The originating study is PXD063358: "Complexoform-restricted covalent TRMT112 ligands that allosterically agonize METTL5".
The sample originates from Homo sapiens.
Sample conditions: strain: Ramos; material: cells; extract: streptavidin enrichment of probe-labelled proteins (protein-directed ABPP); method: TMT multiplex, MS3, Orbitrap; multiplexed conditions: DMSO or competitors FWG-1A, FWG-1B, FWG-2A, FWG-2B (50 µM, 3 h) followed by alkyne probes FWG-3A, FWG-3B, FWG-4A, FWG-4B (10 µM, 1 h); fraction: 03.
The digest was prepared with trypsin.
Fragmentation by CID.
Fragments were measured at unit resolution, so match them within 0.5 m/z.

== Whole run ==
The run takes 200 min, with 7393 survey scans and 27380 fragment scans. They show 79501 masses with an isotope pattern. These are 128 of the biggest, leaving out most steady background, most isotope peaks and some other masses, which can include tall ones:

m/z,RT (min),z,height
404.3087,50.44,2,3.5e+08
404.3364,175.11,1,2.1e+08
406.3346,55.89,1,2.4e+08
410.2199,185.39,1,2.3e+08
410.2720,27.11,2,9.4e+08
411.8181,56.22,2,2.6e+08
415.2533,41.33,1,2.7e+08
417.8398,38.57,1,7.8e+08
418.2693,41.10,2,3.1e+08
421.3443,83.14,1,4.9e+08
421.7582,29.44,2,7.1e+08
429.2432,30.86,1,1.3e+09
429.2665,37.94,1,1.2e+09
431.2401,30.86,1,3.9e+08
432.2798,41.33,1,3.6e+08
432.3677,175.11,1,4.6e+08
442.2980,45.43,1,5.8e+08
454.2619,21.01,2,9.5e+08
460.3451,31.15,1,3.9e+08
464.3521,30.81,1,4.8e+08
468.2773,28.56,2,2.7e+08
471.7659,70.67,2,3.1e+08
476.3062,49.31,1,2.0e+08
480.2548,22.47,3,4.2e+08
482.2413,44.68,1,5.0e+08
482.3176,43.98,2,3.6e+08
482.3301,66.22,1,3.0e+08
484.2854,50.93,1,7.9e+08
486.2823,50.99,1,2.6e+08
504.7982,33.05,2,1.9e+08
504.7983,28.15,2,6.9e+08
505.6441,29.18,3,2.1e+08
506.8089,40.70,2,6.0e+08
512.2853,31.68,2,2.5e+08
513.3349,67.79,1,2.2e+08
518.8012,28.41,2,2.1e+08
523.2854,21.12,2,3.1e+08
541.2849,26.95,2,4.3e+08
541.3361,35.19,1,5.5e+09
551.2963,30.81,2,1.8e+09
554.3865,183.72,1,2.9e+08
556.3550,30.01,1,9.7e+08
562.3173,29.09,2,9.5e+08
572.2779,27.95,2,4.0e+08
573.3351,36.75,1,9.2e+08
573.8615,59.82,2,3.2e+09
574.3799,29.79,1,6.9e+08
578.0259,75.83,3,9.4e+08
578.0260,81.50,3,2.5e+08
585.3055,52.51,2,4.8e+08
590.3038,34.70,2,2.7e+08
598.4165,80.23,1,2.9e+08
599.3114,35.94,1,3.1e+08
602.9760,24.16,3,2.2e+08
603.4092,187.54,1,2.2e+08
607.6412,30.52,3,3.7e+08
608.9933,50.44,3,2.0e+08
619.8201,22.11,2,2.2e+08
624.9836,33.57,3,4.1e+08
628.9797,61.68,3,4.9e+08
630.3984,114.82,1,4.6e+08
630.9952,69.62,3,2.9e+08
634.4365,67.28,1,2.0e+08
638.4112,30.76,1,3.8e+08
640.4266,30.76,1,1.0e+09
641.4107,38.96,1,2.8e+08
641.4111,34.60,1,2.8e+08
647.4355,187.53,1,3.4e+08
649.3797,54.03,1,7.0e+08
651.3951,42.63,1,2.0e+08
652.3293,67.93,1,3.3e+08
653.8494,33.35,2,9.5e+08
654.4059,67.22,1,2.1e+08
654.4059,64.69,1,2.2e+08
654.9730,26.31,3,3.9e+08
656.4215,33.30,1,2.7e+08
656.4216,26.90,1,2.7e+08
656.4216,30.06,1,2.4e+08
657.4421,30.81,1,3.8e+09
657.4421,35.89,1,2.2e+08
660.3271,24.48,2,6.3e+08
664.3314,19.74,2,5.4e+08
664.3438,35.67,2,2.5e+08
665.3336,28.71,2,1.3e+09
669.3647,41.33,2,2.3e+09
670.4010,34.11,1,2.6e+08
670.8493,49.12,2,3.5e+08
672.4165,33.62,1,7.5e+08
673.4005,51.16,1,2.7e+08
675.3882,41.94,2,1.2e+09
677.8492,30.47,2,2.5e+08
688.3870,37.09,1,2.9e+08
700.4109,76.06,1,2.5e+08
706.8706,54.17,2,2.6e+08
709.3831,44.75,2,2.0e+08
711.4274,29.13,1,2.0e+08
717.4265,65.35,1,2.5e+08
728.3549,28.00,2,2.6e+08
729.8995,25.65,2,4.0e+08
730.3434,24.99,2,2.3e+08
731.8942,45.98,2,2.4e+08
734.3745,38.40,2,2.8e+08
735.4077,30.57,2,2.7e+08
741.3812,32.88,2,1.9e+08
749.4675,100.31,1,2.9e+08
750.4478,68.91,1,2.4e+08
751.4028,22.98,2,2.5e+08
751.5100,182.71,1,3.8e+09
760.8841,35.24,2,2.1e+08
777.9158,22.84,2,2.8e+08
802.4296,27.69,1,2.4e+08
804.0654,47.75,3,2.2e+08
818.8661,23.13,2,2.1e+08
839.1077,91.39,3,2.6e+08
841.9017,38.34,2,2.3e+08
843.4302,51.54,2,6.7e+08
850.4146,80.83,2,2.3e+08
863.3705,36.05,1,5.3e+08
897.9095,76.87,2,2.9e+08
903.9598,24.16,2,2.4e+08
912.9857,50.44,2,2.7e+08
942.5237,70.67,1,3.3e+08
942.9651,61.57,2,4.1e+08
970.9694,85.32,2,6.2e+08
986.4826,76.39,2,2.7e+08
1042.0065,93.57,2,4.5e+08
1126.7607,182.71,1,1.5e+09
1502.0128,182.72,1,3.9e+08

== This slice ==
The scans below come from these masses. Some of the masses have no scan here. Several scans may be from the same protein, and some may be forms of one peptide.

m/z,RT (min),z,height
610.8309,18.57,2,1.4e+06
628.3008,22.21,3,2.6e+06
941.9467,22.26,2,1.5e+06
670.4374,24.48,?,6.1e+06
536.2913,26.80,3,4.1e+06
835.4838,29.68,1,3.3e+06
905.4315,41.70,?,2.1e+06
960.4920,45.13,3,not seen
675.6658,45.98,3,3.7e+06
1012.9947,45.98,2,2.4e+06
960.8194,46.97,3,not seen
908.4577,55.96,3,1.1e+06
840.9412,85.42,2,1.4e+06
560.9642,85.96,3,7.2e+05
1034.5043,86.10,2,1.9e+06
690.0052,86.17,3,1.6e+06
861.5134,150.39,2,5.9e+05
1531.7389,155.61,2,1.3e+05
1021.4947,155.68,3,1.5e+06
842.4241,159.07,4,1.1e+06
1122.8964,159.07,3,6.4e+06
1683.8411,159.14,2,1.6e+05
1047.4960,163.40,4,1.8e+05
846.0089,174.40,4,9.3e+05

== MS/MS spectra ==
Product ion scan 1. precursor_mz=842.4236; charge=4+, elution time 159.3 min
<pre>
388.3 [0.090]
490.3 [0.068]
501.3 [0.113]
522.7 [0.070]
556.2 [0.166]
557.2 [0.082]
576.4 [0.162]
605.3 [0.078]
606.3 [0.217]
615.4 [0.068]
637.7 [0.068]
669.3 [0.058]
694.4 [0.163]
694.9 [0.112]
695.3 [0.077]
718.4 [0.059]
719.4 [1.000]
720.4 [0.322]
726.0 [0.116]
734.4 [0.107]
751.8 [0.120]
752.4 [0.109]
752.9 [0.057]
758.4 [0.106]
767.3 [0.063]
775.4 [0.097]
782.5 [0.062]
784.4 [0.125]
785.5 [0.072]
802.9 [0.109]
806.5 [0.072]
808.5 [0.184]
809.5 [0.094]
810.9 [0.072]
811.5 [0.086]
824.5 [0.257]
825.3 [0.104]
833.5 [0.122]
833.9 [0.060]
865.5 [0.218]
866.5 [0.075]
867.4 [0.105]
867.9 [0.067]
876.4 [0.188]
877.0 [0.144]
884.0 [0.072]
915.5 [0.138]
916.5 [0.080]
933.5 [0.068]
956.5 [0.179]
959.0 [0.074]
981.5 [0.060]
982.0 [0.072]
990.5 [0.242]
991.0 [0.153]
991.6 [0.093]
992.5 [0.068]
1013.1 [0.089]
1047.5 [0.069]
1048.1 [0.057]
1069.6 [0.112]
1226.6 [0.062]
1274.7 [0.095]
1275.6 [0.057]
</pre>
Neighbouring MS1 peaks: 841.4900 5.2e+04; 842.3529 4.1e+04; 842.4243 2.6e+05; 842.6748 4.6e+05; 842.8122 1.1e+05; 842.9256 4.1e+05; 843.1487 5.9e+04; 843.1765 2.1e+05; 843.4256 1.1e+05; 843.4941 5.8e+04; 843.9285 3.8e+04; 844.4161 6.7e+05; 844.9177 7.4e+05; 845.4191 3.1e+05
Proposed sequence: [+304.2071]-DGELPVEDDIDLSDVELDDLGK[+304.2071]DEL 99%
From: Protein disulfide-isomerase A6 (PDIA6, Q15084)
Matched peaks: b4+ 719.4, b4+ 13C 720.4, y15++ 990.5, y5+ 865.5, b3+ 606.3, y13++ 876.4, y4+ 808.5, b6+ 915.5, y10++ 726.0, y13-H2O++ 867.4, y11++ 775.4, b9+ 1274.7, y4+ 13C 809.5, b6+ 13C 916.5, y5+ 13C 866.5, b15++ 959.0, y19++ 1226.6, y15-H2O++ 981.5, b9+ 13C 1275.6

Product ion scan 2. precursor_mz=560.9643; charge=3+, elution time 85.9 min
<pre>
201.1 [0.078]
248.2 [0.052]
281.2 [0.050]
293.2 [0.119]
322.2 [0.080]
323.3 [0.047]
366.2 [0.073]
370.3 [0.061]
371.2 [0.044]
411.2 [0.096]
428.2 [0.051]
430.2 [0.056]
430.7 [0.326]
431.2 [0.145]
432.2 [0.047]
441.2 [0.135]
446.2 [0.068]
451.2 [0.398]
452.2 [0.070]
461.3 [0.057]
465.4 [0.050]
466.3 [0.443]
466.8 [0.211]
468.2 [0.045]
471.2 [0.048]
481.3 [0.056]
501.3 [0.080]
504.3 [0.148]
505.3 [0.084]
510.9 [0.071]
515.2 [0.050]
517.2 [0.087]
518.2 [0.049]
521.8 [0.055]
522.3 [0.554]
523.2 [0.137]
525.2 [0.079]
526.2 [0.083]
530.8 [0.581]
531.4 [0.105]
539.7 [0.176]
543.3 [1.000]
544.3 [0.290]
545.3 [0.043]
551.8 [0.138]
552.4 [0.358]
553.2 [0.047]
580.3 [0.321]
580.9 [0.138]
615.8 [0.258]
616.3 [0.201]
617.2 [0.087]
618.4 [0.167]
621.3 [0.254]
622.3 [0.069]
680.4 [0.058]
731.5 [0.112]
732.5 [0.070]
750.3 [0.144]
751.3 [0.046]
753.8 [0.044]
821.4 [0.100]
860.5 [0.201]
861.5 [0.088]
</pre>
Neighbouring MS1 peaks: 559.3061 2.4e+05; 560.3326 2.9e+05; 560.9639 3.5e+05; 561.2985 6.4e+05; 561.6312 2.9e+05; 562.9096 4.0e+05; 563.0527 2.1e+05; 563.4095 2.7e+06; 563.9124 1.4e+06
Proposed sequence: [+304.2071]-ALELEAEVAEM[+15.9949]R 99%
From: Cerebellar degeneration-related protein 2 (CDR2, Q01850)
Matched peaks: b7++ 530.8, y4+ 522.3, b6++ 466.3, y3+ 451.2, b8++ 580.3, b9++ 615.8, y5+ 621.3, b5+ 860.5, b3+ 618.4, y4-H2O+ 504.3, y6+ 750.3, y4+ 13C 523.2, b4+ 731.5, y7+ 821.4, y7++ 411.2, b5+ 13C 861.5, y2+ 322.2, y3+ 13C 452.2, y5+ 13C 622.3, b10++ 680.4, b7-H2O++ 521.8, y6+ 13C 751.3

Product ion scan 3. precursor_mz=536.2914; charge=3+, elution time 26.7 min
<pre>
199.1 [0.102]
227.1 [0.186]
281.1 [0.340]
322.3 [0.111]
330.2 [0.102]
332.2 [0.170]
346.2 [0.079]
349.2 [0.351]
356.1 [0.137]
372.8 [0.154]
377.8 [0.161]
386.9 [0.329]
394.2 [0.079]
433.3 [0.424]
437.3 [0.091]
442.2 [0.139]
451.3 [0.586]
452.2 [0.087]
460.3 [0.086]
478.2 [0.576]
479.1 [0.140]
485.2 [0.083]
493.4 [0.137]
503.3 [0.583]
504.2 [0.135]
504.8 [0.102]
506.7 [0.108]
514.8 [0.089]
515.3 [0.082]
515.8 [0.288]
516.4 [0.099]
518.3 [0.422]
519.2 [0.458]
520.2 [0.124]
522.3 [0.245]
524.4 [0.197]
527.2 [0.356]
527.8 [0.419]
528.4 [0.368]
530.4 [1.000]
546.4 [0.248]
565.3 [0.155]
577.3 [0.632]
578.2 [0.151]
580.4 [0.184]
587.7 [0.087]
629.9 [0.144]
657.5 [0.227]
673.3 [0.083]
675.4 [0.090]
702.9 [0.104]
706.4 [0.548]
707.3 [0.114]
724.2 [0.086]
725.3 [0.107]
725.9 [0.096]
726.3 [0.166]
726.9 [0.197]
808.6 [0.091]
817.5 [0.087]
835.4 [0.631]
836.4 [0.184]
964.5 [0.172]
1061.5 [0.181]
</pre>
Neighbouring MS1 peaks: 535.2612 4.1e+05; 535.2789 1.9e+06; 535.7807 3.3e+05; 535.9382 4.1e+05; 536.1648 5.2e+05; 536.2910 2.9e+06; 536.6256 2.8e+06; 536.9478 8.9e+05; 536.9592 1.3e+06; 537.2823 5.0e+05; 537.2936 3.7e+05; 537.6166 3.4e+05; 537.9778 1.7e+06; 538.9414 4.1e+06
Proposed sequence: [+304.2071]-KLPEEEVESSR 90%; else K[+304.2071]LPEEEVESSR 5%
Localization is not certain.
From: Pericentriolar material 1 protein (PCM1, Q15154)
Matched peaks for the first candidate: prec-H2O+++ 530.4, y5+ 577.3, y7+ 835.4, b5++ 451.3, y4+ 478.2, y6+ 706.4, b1+ 433.3, a2+ 518.3, b2-H2O+ 528.4, y3+ 349.2, b4++ 386.9, b6++ 515.8, b2+ 546.4, y7+ 13C 836.4, y9+ 1061.5, y8+ 964.5, y3-NH3+ 332.2, b7++ 565.3, y5+ 13C 578.2, b8++ 629.9, y4+ 13C 479.1, y6+ 13C 707.3, b3++ 322.3, y10++ 587.7, b9++ 673.3

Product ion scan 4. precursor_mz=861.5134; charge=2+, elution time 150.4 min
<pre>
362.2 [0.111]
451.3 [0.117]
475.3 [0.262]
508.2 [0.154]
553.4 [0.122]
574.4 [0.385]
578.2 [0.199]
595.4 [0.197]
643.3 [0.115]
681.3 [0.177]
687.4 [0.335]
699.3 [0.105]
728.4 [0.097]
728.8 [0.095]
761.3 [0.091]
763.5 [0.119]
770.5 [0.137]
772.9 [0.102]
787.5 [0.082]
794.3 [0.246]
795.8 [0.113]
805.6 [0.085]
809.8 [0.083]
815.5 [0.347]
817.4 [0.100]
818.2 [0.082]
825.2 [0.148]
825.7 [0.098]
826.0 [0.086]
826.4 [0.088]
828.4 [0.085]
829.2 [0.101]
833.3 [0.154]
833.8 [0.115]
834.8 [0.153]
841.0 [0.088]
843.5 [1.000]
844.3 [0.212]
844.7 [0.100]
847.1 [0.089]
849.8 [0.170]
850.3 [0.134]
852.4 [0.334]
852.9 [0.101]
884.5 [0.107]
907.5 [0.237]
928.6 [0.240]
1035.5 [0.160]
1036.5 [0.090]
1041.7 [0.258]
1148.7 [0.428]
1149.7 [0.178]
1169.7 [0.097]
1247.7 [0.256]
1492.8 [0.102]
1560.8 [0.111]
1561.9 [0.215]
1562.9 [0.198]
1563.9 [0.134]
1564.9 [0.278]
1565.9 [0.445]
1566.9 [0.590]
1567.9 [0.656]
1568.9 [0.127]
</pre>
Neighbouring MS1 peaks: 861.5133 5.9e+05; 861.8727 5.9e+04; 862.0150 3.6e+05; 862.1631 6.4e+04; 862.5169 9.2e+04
Proposed sequence: [+304.2071]-GLVLQLIQSYQR 99%
From: Sentrin-specific protease 3 (SENP3, Q9H4L4)
Matched peaks: y9+ 1148.7, b3+ 574.4, b5+ 815.5, b4+ 687.4, prec-H2O++ 852.4, b2+ 475.3, b7+ 1041.7, y10+ 1247.7, y6+ 794.3, b6+ 928.6, y7+ 907.5, y9+ 13C 1149.7, y5+ 681.3, y8+ 1035.5, y4+ 553.4, b1+ 362.2, b8+ 1169.7, y8+ 13C 1036.5, a5+ 787.5

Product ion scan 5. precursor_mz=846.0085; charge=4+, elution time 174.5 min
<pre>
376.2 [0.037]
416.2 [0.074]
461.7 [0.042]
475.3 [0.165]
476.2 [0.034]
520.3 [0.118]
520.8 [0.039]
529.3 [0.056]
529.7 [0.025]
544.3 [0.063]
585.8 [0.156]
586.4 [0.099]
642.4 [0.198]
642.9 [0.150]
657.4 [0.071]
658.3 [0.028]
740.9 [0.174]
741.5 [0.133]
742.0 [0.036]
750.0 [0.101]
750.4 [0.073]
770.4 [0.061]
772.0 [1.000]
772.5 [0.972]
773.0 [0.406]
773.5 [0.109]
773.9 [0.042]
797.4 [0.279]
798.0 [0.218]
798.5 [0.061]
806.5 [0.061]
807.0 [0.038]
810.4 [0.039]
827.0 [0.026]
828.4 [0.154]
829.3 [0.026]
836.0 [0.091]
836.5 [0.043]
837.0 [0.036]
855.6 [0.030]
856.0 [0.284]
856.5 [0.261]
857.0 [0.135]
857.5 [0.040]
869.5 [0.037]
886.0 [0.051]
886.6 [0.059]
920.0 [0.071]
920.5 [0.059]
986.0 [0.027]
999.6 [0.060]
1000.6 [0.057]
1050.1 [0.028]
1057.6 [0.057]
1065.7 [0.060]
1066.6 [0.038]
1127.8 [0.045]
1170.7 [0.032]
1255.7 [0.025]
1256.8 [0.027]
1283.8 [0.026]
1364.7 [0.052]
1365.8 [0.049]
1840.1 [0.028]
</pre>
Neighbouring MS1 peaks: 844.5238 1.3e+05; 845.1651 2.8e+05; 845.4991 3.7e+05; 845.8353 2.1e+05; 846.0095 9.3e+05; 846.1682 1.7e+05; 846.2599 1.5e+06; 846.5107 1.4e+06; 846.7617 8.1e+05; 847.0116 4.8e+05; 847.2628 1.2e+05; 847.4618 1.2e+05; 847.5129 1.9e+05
Proposed sequence: [+304.2071]-AVPPSTTVLLQSLVQPPPVSPVVLIQGAIR 99%
From: Cyclic AMP-dependent transcription factor ATF-6 beta (ATF6B, Q99941)
Matched peaks: y15++ 772.0, b14++ 856.0, b10++ 642.4, b2+ 475.3, b9++ 585.8, b12++ 750.0, y16++ 836.0, y4+ 416.2, b15++ 920.0, y6+ 657.4, y7+ 770.4, b8+ 1057.6, b1+ 376.2, y8+ 869.5, b2+ 13C 476.2, b9+ 1170.7, y6+ 13C 658.3, b22++ 1256.8, b10+ 1283.8, y16-H2O++ 827.0

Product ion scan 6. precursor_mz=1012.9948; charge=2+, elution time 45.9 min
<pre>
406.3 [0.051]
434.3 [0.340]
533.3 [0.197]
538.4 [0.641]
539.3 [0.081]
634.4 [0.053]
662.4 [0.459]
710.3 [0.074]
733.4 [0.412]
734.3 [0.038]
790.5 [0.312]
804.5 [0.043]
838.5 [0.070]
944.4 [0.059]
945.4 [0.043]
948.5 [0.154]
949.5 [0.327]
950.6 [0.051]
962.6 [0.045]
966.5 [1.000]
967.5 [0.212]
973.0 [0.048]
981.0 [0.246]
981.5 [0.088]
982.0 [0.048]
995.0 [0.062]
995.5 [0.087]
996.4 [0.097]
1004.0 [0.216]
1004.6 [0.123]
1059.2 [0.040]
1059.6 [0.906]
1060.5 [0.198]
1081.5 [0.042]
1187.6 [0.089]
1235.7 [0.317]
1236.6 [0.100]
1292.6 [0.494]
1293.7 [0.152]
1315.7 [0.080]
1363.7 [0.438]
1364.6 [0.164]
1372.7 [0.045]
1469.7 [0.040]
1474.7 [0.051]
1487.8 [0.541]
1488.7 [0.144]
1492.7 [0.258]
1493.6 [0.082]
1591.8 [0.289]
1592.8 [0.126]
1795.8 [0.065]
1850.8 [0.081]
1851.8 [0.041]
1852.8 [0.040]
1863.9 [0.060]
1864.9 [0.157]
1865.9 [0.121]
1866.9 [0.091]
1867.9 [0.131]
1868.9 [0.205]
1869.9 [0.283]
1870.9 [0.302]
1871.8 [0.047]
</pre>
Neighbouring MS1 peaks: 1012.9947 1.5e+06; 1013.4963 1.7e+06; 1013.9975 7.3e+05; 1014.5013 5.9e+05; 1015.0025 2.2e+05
Proposed sequence: [+304.2071]-EVEAGPGDQQGDSYLR 99%
From: WD repeat-containing protein 62 (WDR62, O43379)
Matched peaks: y8+ 966.5, b8+ 1059.6, y4+ 538.4, b12+ 1487.8, y12+ 1292.6, b3+ 662.4, y13+ 1363.7, b4+ 733.4, b1+ 434.3, y8-NH3+ 949.5, y11+ 1235.7, b5+ 790.5, y15+ 1591.8, y14+ 1492.7, prec-H2O++ 1004.0, y8+ 13C 967.5, b8+ 13C 1060.5, b2+ 533.3, y13+ 13C 1364.6, y8-H2O+ 948.5, y12+ 13C 1293.7, b12+ 13C 1488.7, y15+ 13C 1592.8, y11+ 13C 1236.6, b9+ 1187.6, y14+ 13C 1493.6, b15+ 1850.8, y4+ 13C 539.3, b10+ 1315.7, y6+ 710.3, y7+ 838.5, b7+ 944.4, a3+ 634.4, y14-H2O+ 1474.7, a1+ 406.3, y8-NH3+ 13C 950.6, b11+ 1372.7, b7+ 13C 945.4, y9+ 1081.5, b15+ 13C 1851.8, b12-H2O+ 1469.7, b4+ 13C 734.3

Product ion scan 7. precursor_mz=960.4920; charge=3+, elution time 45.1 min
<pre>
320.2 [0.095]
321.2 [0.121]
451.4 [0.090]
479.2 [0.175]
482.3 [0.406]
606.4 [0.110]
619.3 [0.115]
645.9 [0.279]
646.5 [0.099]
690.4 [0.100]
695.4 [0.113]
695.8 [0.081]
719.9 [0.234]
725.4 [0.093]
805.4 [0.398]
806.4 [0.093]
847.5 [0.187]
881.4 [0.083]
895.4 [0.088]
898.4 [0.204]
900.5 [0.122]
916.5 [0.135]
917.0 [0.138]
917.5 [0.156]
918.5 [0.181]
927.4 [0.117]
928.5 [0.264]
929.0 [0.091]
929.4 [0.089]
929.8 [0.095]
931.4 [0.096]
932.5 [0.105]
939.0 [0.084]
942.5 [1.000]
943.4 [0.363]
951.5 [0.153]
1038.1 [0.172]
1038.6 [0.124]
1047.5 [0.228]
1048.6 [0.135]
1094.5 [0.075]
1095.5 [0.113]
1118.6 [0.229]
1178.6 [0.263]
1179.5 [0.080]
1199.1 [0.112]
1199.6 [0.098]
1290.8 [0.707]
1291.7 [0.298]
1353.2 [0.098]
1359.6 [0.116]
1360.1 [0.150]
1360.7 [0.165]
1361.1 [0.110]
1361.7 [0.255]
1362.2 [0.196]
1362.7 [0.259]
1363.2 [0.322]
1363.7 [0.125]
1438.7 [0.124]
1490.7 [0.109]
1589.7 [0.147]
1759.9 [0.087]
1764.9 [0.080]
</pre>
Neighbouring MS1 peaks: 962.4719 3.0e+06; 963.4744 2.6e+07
Proposed sequence: [+304.2071]-GQEADLEAGGEEVPEANGSAGK[+304.2071]R 90%
From: Cell growth-regulating nucleolar protein (LYAR, Q9NX58)
Matched peaks: y10+ 1290.8, b5+ 805.4, y10+ 13C 1291.7, y10++ 645.9, b11+ 1361.7, b8+ 1118.6, b7+ 1047.5, b6+ 918.5, y18++ 1038.1, b13+ 1589.7, y16++ 917.0, b7+ 13C 1048.6, b6-H2O+ 900.5, b3+ 619.3, y19++ 1095.5, y11++ 695.4, b12+ 1490.7, b4+ 690.4, y3-H2O+ 646.5, b22++ 1353.2, b5+ 13C 806.4, y15++ 881.4

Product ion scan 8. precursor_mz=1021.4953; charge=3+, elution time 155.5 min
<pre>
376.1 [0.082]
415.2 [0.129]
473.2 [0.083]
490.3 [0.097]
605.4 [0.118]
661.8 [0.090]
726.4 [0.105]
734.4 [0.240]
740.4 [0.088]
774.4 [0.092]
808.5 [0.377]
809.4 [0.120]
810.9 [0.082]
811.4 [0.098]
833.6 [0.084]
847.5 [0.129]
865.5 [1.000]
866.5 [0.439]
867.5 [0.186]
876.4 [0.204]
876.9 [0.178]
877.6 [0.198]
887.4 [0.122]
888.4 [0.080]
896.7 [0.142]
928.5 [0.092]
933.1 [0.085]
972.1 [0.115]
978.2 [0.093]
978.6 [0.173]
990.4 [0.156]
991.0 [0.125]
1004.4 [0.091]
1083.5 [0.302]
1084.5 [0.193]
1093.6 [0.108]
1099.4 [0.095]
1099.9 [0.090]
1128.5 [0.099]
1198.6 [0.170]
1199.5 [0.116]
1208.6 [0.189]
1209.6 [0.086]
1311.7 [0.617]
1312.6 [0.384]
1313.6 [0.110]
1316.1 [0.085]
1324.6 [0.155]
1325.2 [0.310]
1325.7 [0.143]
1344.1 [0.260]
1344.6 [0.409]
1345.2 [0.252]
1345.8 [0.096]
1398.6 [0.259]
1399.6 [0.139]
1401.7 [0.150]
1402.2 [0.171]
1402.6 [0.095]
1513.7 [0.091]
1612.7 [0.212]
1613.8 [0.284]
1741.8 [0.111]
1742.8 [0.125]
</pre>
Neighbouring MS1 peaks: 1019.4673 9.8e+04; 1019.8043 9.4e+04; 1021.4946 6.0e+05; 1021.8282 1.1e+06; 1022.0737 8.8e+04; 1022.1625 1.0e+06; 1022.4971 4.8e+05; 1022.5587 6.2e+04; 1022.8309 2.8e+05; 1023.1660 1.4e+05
Against scan 1, the neutral mass is about 304.20 Da lighter. Recurring here: that scan's y4+, y5+, y13++ and y15++. Shifted by that mass: that scan's b4+ to 415.2.
Proposed sequence: DGELPVEDDIDLSDVELDDLGK[+304.2071]DEL 99%
From: Protein disulfide-isomerase A6 (PDIA6, Q15084)
Matched peaks: y5+ 865.5, b12+ 1311.7, y5+ 13C 866.5, b22++ 1344.6, b12+ 13C 1312.6, y4+ 808.5, b10+ 1083.5, b13+ 1398.6, b15+ 1612.7, y13++ 876.4, b10+ 13C 1084.5, y8+ 1208.6, y6+ 978.6, b11+ 1198.6, y15++ 990.4, y21++ 1324.6, b23++ 1401.7, b13+ 13C 1399.6, y5-H2O+ 847.5, b4+ 415.2, b16+ 13C 1742.8, y4+ 13C 809.4, b11+ 13C 1199.5, b16+ 1741.8, y7+ 1093.6, b21++ 1128.5, b20++ 1099.4, b14+ 1513.7, b7+ 740.4, y8+ 13C 1209.6, y14++ 933.1, y3+ 376.1

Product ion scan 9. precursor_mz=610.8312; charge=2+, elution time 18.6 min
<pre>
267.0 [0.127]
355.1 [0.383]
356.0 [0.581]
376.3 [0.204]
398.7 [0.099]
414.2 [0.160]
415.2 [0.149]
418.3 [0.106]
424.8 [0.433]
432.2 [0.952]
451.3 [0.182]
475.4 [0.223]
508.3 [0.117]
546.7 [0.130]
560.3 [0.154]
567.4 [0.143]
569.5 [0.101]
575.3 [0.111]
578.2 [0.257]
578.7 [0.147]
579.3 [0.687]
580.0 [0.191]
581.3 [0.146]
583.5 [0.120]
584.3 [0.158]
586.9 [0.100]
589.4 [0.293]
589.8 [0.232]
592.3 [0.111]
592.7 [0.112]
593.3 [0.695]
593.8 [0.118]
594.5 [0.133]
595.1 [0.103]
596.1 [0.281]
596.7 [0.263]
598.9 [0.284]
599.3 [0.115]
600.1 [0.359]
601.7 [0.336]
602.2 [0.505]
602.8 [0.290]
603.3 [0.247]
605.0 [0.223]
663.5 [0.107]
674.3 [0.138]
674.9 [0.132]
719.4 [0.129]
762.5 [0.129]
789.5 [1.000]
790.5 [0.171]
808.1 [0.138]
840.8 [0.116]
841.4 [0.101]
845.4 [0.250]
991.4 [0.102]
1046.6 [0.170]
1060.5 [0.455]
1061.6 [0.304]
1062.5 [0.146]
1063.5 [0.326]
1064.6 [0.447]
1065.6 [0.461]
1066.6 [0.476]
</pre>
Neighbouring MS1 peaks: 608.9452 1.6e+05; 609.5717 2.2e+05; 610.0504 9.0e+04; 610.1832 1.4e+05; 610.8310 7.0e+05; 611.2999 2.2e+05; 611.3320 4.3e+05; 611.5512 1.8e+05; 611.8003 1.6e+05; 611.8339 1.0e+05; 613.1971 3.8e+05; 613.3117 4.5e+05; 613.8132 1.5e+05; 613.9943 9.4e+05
Proposed sequence: [+304.2071]-AVQADQER 75%; else none of these 25%
From: Leucine-rich repeat-containing protein 59 (LRRC59, Q96AG4), if the peptide is right
Matched peaks: b5+ 789.5, y3+ 432.2, prec-H2O++ 602.2, y7+ 845.4, b2+ 475.4, b1+ 376.3, b5+ 13C 790.5, b7+ 1046.6, y3-H2O+ or y7-H2O++ 414.2, b4+ 674.3, a3+ 575.3

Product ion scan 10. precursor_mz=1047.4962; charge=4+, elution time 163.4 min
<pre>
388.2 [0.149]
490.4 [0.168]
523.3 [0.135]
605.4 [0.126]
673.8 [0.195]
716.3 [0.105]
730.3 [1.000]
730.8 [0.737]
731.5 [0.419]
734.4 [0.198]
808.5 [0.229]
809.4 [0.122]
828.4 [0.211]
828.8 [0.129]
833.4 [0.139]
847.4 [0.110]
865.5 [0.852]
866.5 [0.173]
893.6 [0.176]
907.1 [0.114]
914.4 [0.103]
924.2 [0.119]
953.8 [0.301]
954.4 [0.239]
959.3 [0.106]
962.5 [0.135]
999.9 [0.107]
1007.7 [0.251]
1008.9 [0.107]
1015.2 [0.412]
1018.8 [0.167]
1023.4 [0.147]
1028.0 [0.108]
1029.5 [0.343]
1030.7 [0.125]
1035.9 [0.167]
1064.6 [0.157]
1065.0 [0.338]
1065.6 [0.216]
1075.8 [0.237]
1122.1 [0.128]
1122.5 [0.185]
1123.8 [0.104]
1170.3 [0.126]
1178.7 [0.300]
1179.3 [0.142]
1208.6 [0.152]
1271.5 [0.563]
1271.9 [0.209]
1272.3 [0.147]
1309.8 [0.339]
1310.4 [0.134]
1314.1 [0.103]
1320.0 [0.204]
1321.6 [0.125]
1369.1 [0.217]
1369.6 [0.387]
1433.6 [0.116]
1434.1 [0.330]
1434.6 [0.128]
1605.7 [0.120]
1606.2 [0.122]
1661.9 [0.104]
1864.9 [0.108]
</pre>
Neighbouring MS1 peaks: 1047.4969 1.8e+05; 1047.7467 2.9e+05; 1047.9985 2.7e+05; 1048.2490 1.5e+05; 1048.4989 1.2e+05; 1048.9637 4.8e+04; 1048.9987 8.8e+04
Relative to scan 1, the neutral mass is about 820.29 Da heavier. Recurring here: scan 1's y4+ and y5+. Moved by the same mass, divided by the ion's charge: that scan's b15++ to 1369.6 (b21++ here).
Proposed sequence: [+304.2071]-EPWDGRDGELPVEDDIDLS[+79.9663]DVELDDLGK[+304.2071]DEL 90%
From: Protein disulfide-isomerase A6 (PDIA6, Q15084)
Matched peaks: b10++ 730.3, y5+ 865.5, b28+++ 1271.5, b21++ 1369.6, b29+++ 1309.8, b22++ 1434.1, b18++ 1178.7, y4+ 808.5, b12++ 828.4, b9++ 673.8, b17++ 1122.5, y5+ 13C 866.5, b16++ 1064.6, y8+ 1208.6, prec-H3PO4++++ 1023.4, b6++ 523.3, y9+ 1321.6, y4+ 13C 809.4, y14-H3PO4++ 924.2, y5-H2O+ 847.4, b26++ 1661.9

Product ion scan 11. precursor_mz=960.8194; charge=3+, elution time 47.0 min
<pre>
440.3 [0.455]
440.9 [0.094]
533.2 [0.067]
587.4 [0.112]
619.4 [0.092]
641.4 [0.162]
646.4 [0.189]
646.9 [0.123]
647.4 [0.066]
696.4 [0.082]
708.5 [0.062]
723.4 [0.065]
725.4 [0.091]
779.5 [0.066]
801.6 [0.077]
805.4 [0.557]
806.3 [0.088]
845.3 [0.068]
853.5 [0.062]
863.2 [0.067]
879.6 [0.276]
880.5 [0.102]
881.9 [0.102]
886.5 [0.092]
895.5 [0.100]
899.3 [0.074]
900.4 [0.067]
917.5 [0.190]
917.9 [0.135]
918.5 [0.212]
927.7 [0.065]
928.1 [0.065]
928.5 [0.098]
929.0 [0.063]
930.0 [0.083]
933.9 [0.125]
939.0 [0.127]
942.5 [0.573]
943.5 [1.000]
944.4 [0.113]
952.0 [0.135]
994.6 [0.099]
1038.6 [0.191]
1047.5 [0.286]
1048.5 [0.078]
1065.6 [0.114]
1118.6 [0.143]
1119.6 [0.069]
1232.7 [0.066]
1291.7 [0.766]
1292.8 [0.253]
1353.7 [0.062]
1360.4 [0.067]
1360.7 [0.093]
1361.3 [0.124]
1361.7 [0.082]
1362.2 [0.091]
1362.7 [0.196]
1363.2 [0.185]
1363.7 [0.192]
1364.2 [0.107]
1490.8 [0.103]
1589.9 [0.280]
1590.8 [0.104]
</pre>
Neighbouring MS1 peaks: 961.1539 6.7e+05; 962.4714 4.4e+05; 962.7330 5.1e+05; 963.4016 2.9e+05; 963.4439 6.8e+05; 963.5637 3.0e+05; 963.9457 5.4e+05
Relative to scan 7, the neutral mass is about 0.98 Da heavier. Recurring here: that scan's b5+, b6+, b7+, b8+, b12+, b13+, y16++ and y18++.
Proposed sequence: [+304.2071]-GQEADLEAGGEEVPEAN[+0.9840]GSAGK[+304.2071]R 90%
From: Cell growth-regulating nucleolar protein (LYAR, Q9NX58)
Matched peaks: b16++ 943.5, y10+ 1291.7, b5+ 805.4, y6++ 440.3, b7+ 1047.5, b13+ 1589.9, y6+ 879.6, y10+ 13C 1292.8, b6+ 918.5, y18++ 1038.6, y16++ 917.5, y10++ or y3-H2O+ 646.4, b8+ 1118.6, y8+ 1065.6, b13+ 13C 1590.8, b12+ 1490.8, y15++ 881.9, y6+ 13C 880.5, y7+ 994.6, b3+ 619.4, b5+ 13C 806.3, y11++ 696.4, b8+ 13C 1119.6, y8++ 533.2, b10+ 1232.7, b22++ 1353.7, y14++ 853.5

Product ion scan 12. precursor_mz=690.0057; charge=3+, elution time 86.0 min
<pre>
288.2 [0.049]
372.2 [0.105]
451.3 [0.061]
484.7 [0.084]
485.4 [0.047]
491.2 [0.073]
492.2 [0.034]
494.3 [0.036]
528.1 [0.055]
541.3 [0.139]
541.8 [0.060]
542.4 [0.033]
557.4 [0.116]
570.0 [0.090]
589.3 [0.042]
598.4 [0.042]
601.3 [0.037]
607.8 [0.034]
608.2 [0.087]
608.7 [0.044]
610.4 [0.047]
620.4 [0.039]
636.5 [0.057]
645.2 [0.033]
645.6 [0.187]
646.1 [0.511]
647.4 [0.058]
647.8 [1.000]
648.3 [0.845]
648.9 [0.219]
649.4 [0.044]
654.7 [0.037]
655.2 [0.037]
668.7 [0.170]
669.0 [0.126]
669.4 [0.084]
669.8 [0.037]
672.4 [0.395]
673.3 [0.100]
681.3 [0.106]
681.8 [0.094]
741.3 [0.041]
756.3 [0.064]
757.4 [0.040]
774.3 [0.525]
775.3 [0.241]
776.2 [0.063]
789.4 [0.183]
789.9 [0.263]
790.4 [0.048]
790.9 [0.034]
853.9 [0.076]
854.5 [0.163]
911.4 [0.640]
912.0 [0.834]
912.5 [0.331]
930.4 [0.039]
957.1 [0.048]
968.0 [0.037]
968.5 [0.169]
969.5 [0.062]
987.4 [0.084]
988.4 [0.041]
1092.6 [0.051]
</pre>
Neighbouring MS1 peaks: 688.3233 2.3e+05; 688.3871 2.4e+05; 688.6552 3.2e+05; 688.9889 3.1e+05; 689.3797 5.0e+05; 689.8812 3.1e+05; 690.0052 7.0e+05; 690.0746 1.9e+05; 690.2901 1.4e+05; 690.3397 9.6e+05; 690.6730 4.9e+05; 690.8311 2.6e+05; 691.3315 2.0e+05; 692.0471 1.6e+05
Proposed sequence: [+304.2071]-EIYEELGRPGEEDLD 99%
From: Zinc finger MYM-type protein 3 (ZMYM3, Q14202)
Matched peaks: b8++ 647.8, b13++ 911.4, y7+ 774.3, b11++ 789.9, y7+ 13C 775.3, b5+ 968.5, b6++ 541.3, b7++ 570.0, y9+ 987.4, b12++ 853.9, y4+ 491.2, y9+ 13C 988.4, y5+ 620.4, y8+ 930.4, b14++ 968.0, y9++ 494.3

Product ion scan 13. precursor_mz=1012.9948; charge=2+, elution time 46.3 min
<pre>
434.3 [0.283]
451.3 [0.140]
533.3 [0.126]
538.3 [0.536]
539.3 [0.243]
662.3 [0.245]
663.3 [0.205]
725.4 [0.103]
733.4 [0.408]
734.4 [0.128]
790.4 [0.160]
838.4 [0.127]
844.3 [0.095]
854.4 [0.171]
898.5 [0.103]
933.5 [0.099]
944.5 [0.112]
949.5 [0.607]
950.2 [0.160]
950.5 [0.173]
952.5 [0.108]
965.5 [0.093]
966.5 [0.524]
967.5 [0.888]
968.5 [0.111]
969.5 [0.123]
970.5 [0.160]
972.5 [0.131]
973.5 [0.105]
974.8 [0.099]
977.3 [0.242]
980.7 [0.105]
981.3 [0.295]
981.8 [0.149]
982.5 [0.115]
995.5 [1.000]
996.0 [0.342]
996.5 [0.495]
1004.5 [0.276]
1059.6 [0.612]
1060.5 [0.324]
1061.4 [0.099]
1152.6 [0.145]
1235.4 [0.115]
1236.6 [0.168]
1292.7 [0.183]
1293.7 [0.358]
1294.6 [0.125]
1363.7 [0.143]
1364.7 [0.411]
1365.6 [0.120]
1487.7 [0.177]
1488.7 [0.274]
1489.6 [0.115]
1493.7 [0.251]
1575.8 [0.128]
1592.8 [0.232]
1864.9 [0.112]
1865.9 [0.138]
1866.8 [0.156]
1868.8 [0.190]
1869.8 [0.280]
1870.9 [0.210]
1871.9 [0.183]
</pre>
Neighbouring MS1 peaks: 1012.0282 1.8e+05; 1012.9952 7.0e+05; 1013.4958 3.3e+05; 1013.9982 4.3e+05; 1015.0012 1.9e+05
The same precursor as scan 6 and at about the same time. Shared peaks include that scan's b7+, b8+, b12+, y4+, y7+, y8+, y12+ and y13+.
Proposed sequence: [+304.2071]-EVEAGPGDQQGDSYLR 99%
From: WD repeat-containing protein 62 (WDR62, O43379)
Matched peaks: b8+ 1059.6, y8-NH3+ 949.5, y4+ 538.3, y8+ 966.5, b4+ 733.4, b8+ 13C 1060.5, b1+ 434.3, b3+ 662.3, y4+ 13C 539.3, y12+ 1292.7, b12+ 1487.7, b5+ 790.4, y13+ 1363.7, y3+ 451.3, b4+ 13C 734.4, y7+ 838.4, b2+ 533.3, b7+ 944.5

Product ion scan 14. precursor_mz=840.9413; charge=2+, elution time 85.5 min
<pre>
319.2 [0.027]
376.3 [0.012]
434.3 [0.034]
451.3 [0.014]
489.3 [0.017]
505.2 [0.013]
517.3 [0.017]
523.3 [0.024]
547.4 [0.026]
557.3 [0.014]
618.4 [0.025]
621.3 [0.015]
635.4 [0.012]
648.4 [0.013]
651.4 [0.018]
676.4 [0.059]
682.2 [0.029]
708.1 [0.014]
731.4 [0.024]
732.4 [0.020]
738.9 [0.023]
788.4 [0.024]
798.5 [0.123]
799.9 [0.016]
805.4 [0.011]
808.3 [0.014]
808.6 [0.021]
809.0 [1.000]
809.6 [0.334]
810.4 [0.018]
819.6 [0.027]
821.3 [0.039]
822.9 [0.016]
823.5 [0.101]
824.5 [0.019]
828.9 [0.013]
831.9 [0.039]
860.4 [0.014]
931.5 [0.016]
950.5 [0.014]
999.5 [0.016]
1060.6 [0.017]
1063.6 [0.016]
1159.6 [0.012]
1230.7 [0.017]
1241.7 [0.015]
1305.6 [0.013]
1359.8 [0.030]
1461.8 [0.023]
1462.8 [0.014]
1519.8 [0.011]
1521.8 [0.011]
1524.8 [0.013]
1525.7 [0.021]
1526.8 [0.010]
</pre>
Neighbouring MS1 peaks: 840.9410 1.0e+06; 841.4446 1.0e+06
Same neutral mass as scan 2, in a different charge state and at about the same time. Recurring here: that scan's b3+, b4+ and y7+.
Proposed sequence: [+304.2071]-ALELEAEVAEM[+15.9949]R 90%
From: Cerebellar degeneration-related protein 2 (CDR2, Q01850)
Matched peaks: y7+ 821.3, prec-H2O++ 831.9, y3-NH3+ 434.3, b10+ 1359.8, b3+ 618.4, b4+ 731.4, y9-H2O++ 523.3

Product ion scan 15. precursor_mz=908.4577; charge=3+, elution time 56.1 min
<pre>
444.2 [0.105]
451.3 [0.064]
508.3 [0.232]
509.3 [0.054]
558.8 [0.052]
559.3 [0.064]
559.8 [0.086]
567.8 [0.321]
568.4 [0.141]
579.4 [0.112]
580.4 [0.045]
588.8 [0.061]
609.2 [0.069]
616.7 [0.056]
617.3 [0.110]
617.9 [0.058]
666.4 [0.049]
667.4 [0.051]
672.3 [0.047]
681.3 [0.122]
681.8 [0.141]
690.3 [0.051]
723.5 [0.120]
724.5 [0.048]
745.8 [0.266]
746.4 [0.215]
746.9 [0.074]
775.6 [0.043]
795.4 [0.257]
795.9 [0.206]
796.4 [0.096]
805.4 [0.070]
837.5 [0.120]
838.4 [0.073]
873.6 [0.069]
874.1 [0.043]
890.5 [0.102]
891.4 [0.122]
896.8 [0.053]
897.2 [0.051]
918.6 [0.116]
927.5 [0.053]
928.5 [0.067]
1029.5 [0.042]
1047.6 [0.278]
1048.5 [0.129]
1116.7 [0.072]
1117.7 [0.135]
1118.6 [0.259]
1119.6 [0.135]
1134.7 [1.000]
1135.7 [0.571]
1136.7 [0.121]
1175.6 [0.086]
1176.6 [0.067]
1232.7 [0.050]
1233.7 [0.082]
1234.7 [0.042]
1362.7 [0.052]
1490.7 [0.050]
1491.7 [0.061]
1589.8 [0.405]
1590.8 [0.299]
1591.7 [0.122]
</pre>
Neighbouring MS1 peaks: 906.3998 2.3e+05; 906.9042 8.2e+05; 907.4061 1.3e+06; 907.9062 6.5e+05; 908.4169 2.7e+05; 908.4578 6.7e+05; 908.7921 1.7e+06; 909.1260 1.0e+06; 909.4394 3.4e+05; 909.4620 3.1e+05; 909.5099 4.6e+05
Compared with scan 7, the neutral mass is about 156.10 Da lighter. The peaks in common include scan 7's b4+, b5+, b6+, b7+, b8+, b12+ and b13+. Shifted by that mass, divided by the ion's charge: scan 7's y10+ to 1134.7 (y9+ here), y10++ to 567.8 (y9++ here).
Proposed sequence: [+304.2071]-GQEADLEAGGEEVPEANGSAGK[+304.2071] 99%
From: Cell growth-regulating nucleolar protein (LYAR, Q9NX58)
Matched peaks: y9+ 1134.7, y9+ 13C 1135.7, b13+ 1589.8, y9++ 567.8, b13+ 13C 1590.8, b7+ 1047.6, b12++ 745.8, b8+ 1118.6, b13++ 795.4, y2+ 508.3, y20++ 1117.7, b8+ 13C 1119.6, b7+ 13C 1048.5, b11++ 681.3, y5+ 723.5, y6+ 837.5, b6+ 918.6, y3+ 579.4, y7-H2O+ or a6+ 890.5, b9+ 1175.6, y10+ 1233.7, y6+ 13C 838.4, y9-H2O+ 1116.7, b5+ 805.4, b9+ 13C 1176.6, y1+ 451.3, y12+ 1491.7, y2+ 13C 509.3, y11+ 1362.7, b4+ 690.3, b10+ 1232.7, b12+ 1490.7, y4+ 666.4, y5+ 13C 724.5, y3+ 13C 580.4, y10+ 13C 1234.7

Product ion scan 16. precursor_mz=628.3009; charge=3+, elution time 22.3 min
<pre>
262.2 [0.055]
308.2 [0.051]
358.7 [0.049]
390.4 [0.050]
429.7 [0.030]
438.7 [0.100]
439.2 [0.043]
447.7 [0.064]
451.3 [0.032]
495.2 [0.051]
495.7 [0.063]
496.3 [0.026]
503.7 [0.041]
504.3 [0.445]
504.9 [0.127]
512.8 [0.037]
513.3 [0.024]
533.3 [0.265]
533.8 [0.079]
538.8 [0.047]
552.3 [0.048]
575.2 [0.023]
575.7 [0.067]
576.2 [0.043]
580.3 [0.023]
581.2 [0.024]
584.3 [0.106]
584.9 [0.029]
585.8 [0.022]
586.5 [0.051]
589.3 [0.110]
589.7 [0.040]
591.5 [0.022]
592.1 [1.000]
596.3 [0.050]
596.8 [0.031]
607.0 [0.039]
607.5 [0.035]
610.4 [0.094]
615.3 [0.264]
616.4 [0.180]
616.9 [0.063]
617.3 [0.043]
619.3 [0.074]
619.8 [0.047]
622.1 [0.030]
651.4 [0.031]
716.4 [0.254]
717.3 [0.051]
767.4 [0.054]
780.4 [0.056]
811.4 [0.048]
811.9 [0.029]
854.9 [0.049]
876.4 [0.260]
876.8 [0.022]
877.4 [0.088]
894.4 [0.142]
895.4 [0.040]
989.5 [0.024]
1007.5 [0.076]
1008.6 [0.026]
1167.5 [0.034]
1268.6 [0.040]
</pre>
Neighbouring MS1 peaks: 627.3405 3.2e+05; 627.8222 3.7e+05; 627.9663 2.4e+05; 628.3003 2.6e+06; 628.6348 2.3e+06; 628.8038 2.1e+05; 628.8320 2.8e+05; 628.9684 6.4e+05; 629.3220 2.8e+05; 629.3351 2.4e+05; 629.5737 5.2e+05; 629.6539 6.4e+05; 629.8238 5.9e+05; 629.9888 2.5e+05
Proposed sequence: [+304.2071]-SDGSENLC[+57.0215]TPQQSR 99%
From: Pericentriolar material 1 protein (PCM1, Q15154)
Matched peaks: b7++ 504.3, y5+ 615.3, y7+ 876.4, y6+ 716.4, b6+ 894.4, b8++ 584.3, y7++ 438.7, b7+ 1007.5, y10++ 616.9, b5+ 780.4, y2+ 262.2, y5++ 308.2, y6+ 13C 717.3, y3+ 390.4, b13++ 854.9, y6++ 358.7, y9++ 552.3, b12++ 811.4, b6+ 13C 895.4, b9+ 1268.6, b8+ 1167.5, b4+ 651.4, b7+ 13C 1008.6

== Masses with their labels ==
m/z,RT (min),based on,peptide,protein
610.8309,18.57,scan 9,[+304.2071]-AVQADQER (uncertain),"LRRC59, if the peptide is right"
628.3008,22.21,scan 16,[+304.2071]-SDGSENLC[+57.0215]TPQQSR,PCM1
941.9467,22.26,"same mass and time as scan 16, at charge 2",[+304.2071]-SDGSENLC[+57.0215]TPQQSR,PCM1
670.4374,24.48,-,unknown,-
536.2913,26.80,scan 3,[+304.2071]-KLPEEEVESSR (site uncertain),PCM1
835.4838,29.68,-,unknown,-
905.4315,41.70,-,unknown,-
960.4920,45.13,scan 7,[+304.2071]-GQEADLEAGGEEVPEANGSAGK[+304.2071]R,LYAR
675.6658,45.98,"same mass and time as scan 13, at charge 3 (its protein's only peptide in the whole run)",[+304.2071]-EVEAGPGDQQGDSYLR,WDR62 (rests on one peptide)
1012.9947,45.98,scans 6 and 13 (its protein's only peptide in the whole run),[+304.2071]-EVEAGPGDQQGDSYLR,WDR62 (rests on one peptide)
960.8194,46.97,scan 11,[+304.2071]-GQEADLEAGGEEVPEAN[+0.9840]GSAGK[+304.2071]R,LYAR
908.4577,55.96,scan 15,[+304.2071]-GQEADLEAGGEEVPEANGSAGK[+304.2071],LYAR
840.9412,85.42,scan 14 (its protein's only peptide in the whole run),[+304.2071]-ALELEAEVAEM[+15.9949]R,CDR2 (rests on one peptide)
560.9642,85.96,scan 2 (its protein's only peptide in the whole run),[+304.2071]-ALELEAEVAEM[+15.9949]R,CDR2 (rests on one peptide)
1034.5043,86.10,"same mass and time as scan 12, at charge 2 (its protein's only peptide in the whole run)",[+304.2071]-EIYEELGRPGEEDLD,ZMYM3 (rests on one peptide)
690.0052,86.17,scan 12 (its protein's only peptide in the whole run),[+304.2071]-EIYEELGRPGEEDLD,ZMYM3 (rests on one peptide)
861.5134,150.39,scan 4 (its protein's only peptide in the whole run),[+304.2071]-GLVLQLIQSYQR,SENP3 (rests on one peptide)
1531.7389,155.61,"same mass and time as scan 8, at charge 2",DGELPVEDDIDLSDVELDDLGK[+304.2071]DEL,PDIA6
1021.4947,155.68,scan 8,DGELPVEDDIDLSDVELDDLGK[+304.2071]DEL,PDIA6
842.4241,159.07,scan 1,[+304.2071]-DGELPVEDDIDLSDVELDDLGK[+304.2071]DEL,PDIA6
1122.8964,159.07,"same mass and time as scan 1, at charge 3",[+304.2071]-DGELPVEDDIDLSDVELDDLGK[+304.2071]DEL,PDIA6
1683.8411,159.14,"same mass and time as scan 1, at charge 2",[+304.2071]-DGELPVEDDIDLSDVELDDLGK[+304.2071]DEL,PDIA6
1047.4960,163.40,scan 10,[+304.2071]-EPWDGRDGELPVEDDIDLS[+79.9663]DVELDDLGK[+304.2071]DEL,PDIA6
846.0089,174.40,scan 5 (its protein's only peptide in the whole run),[+304.2071]-AVPPSTTVLLQSLVQPPPVSPVVLIQGAIR,ATF6B (rests on one peptide)

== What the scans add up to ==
- Scans 1, 8 and 10: 2 peptides of Protein disulfide-isomerase A6 (PDIA6, Q15084). These scans cover residues 410-440 of its 440 residues.
- Scans 3 and 16: 2 peptides of Pericentriolar material 1 protein (PCM1, Q15154). These scans cover residues 869-882 and 1198-1208 of its 2024 residues.
- Scans 7, 11 and 15: 2 peptides of Cell growth-regulating nucleolar protein (LYAR, Q9NX58). These scans cover residues 226-248 of its 379 residues.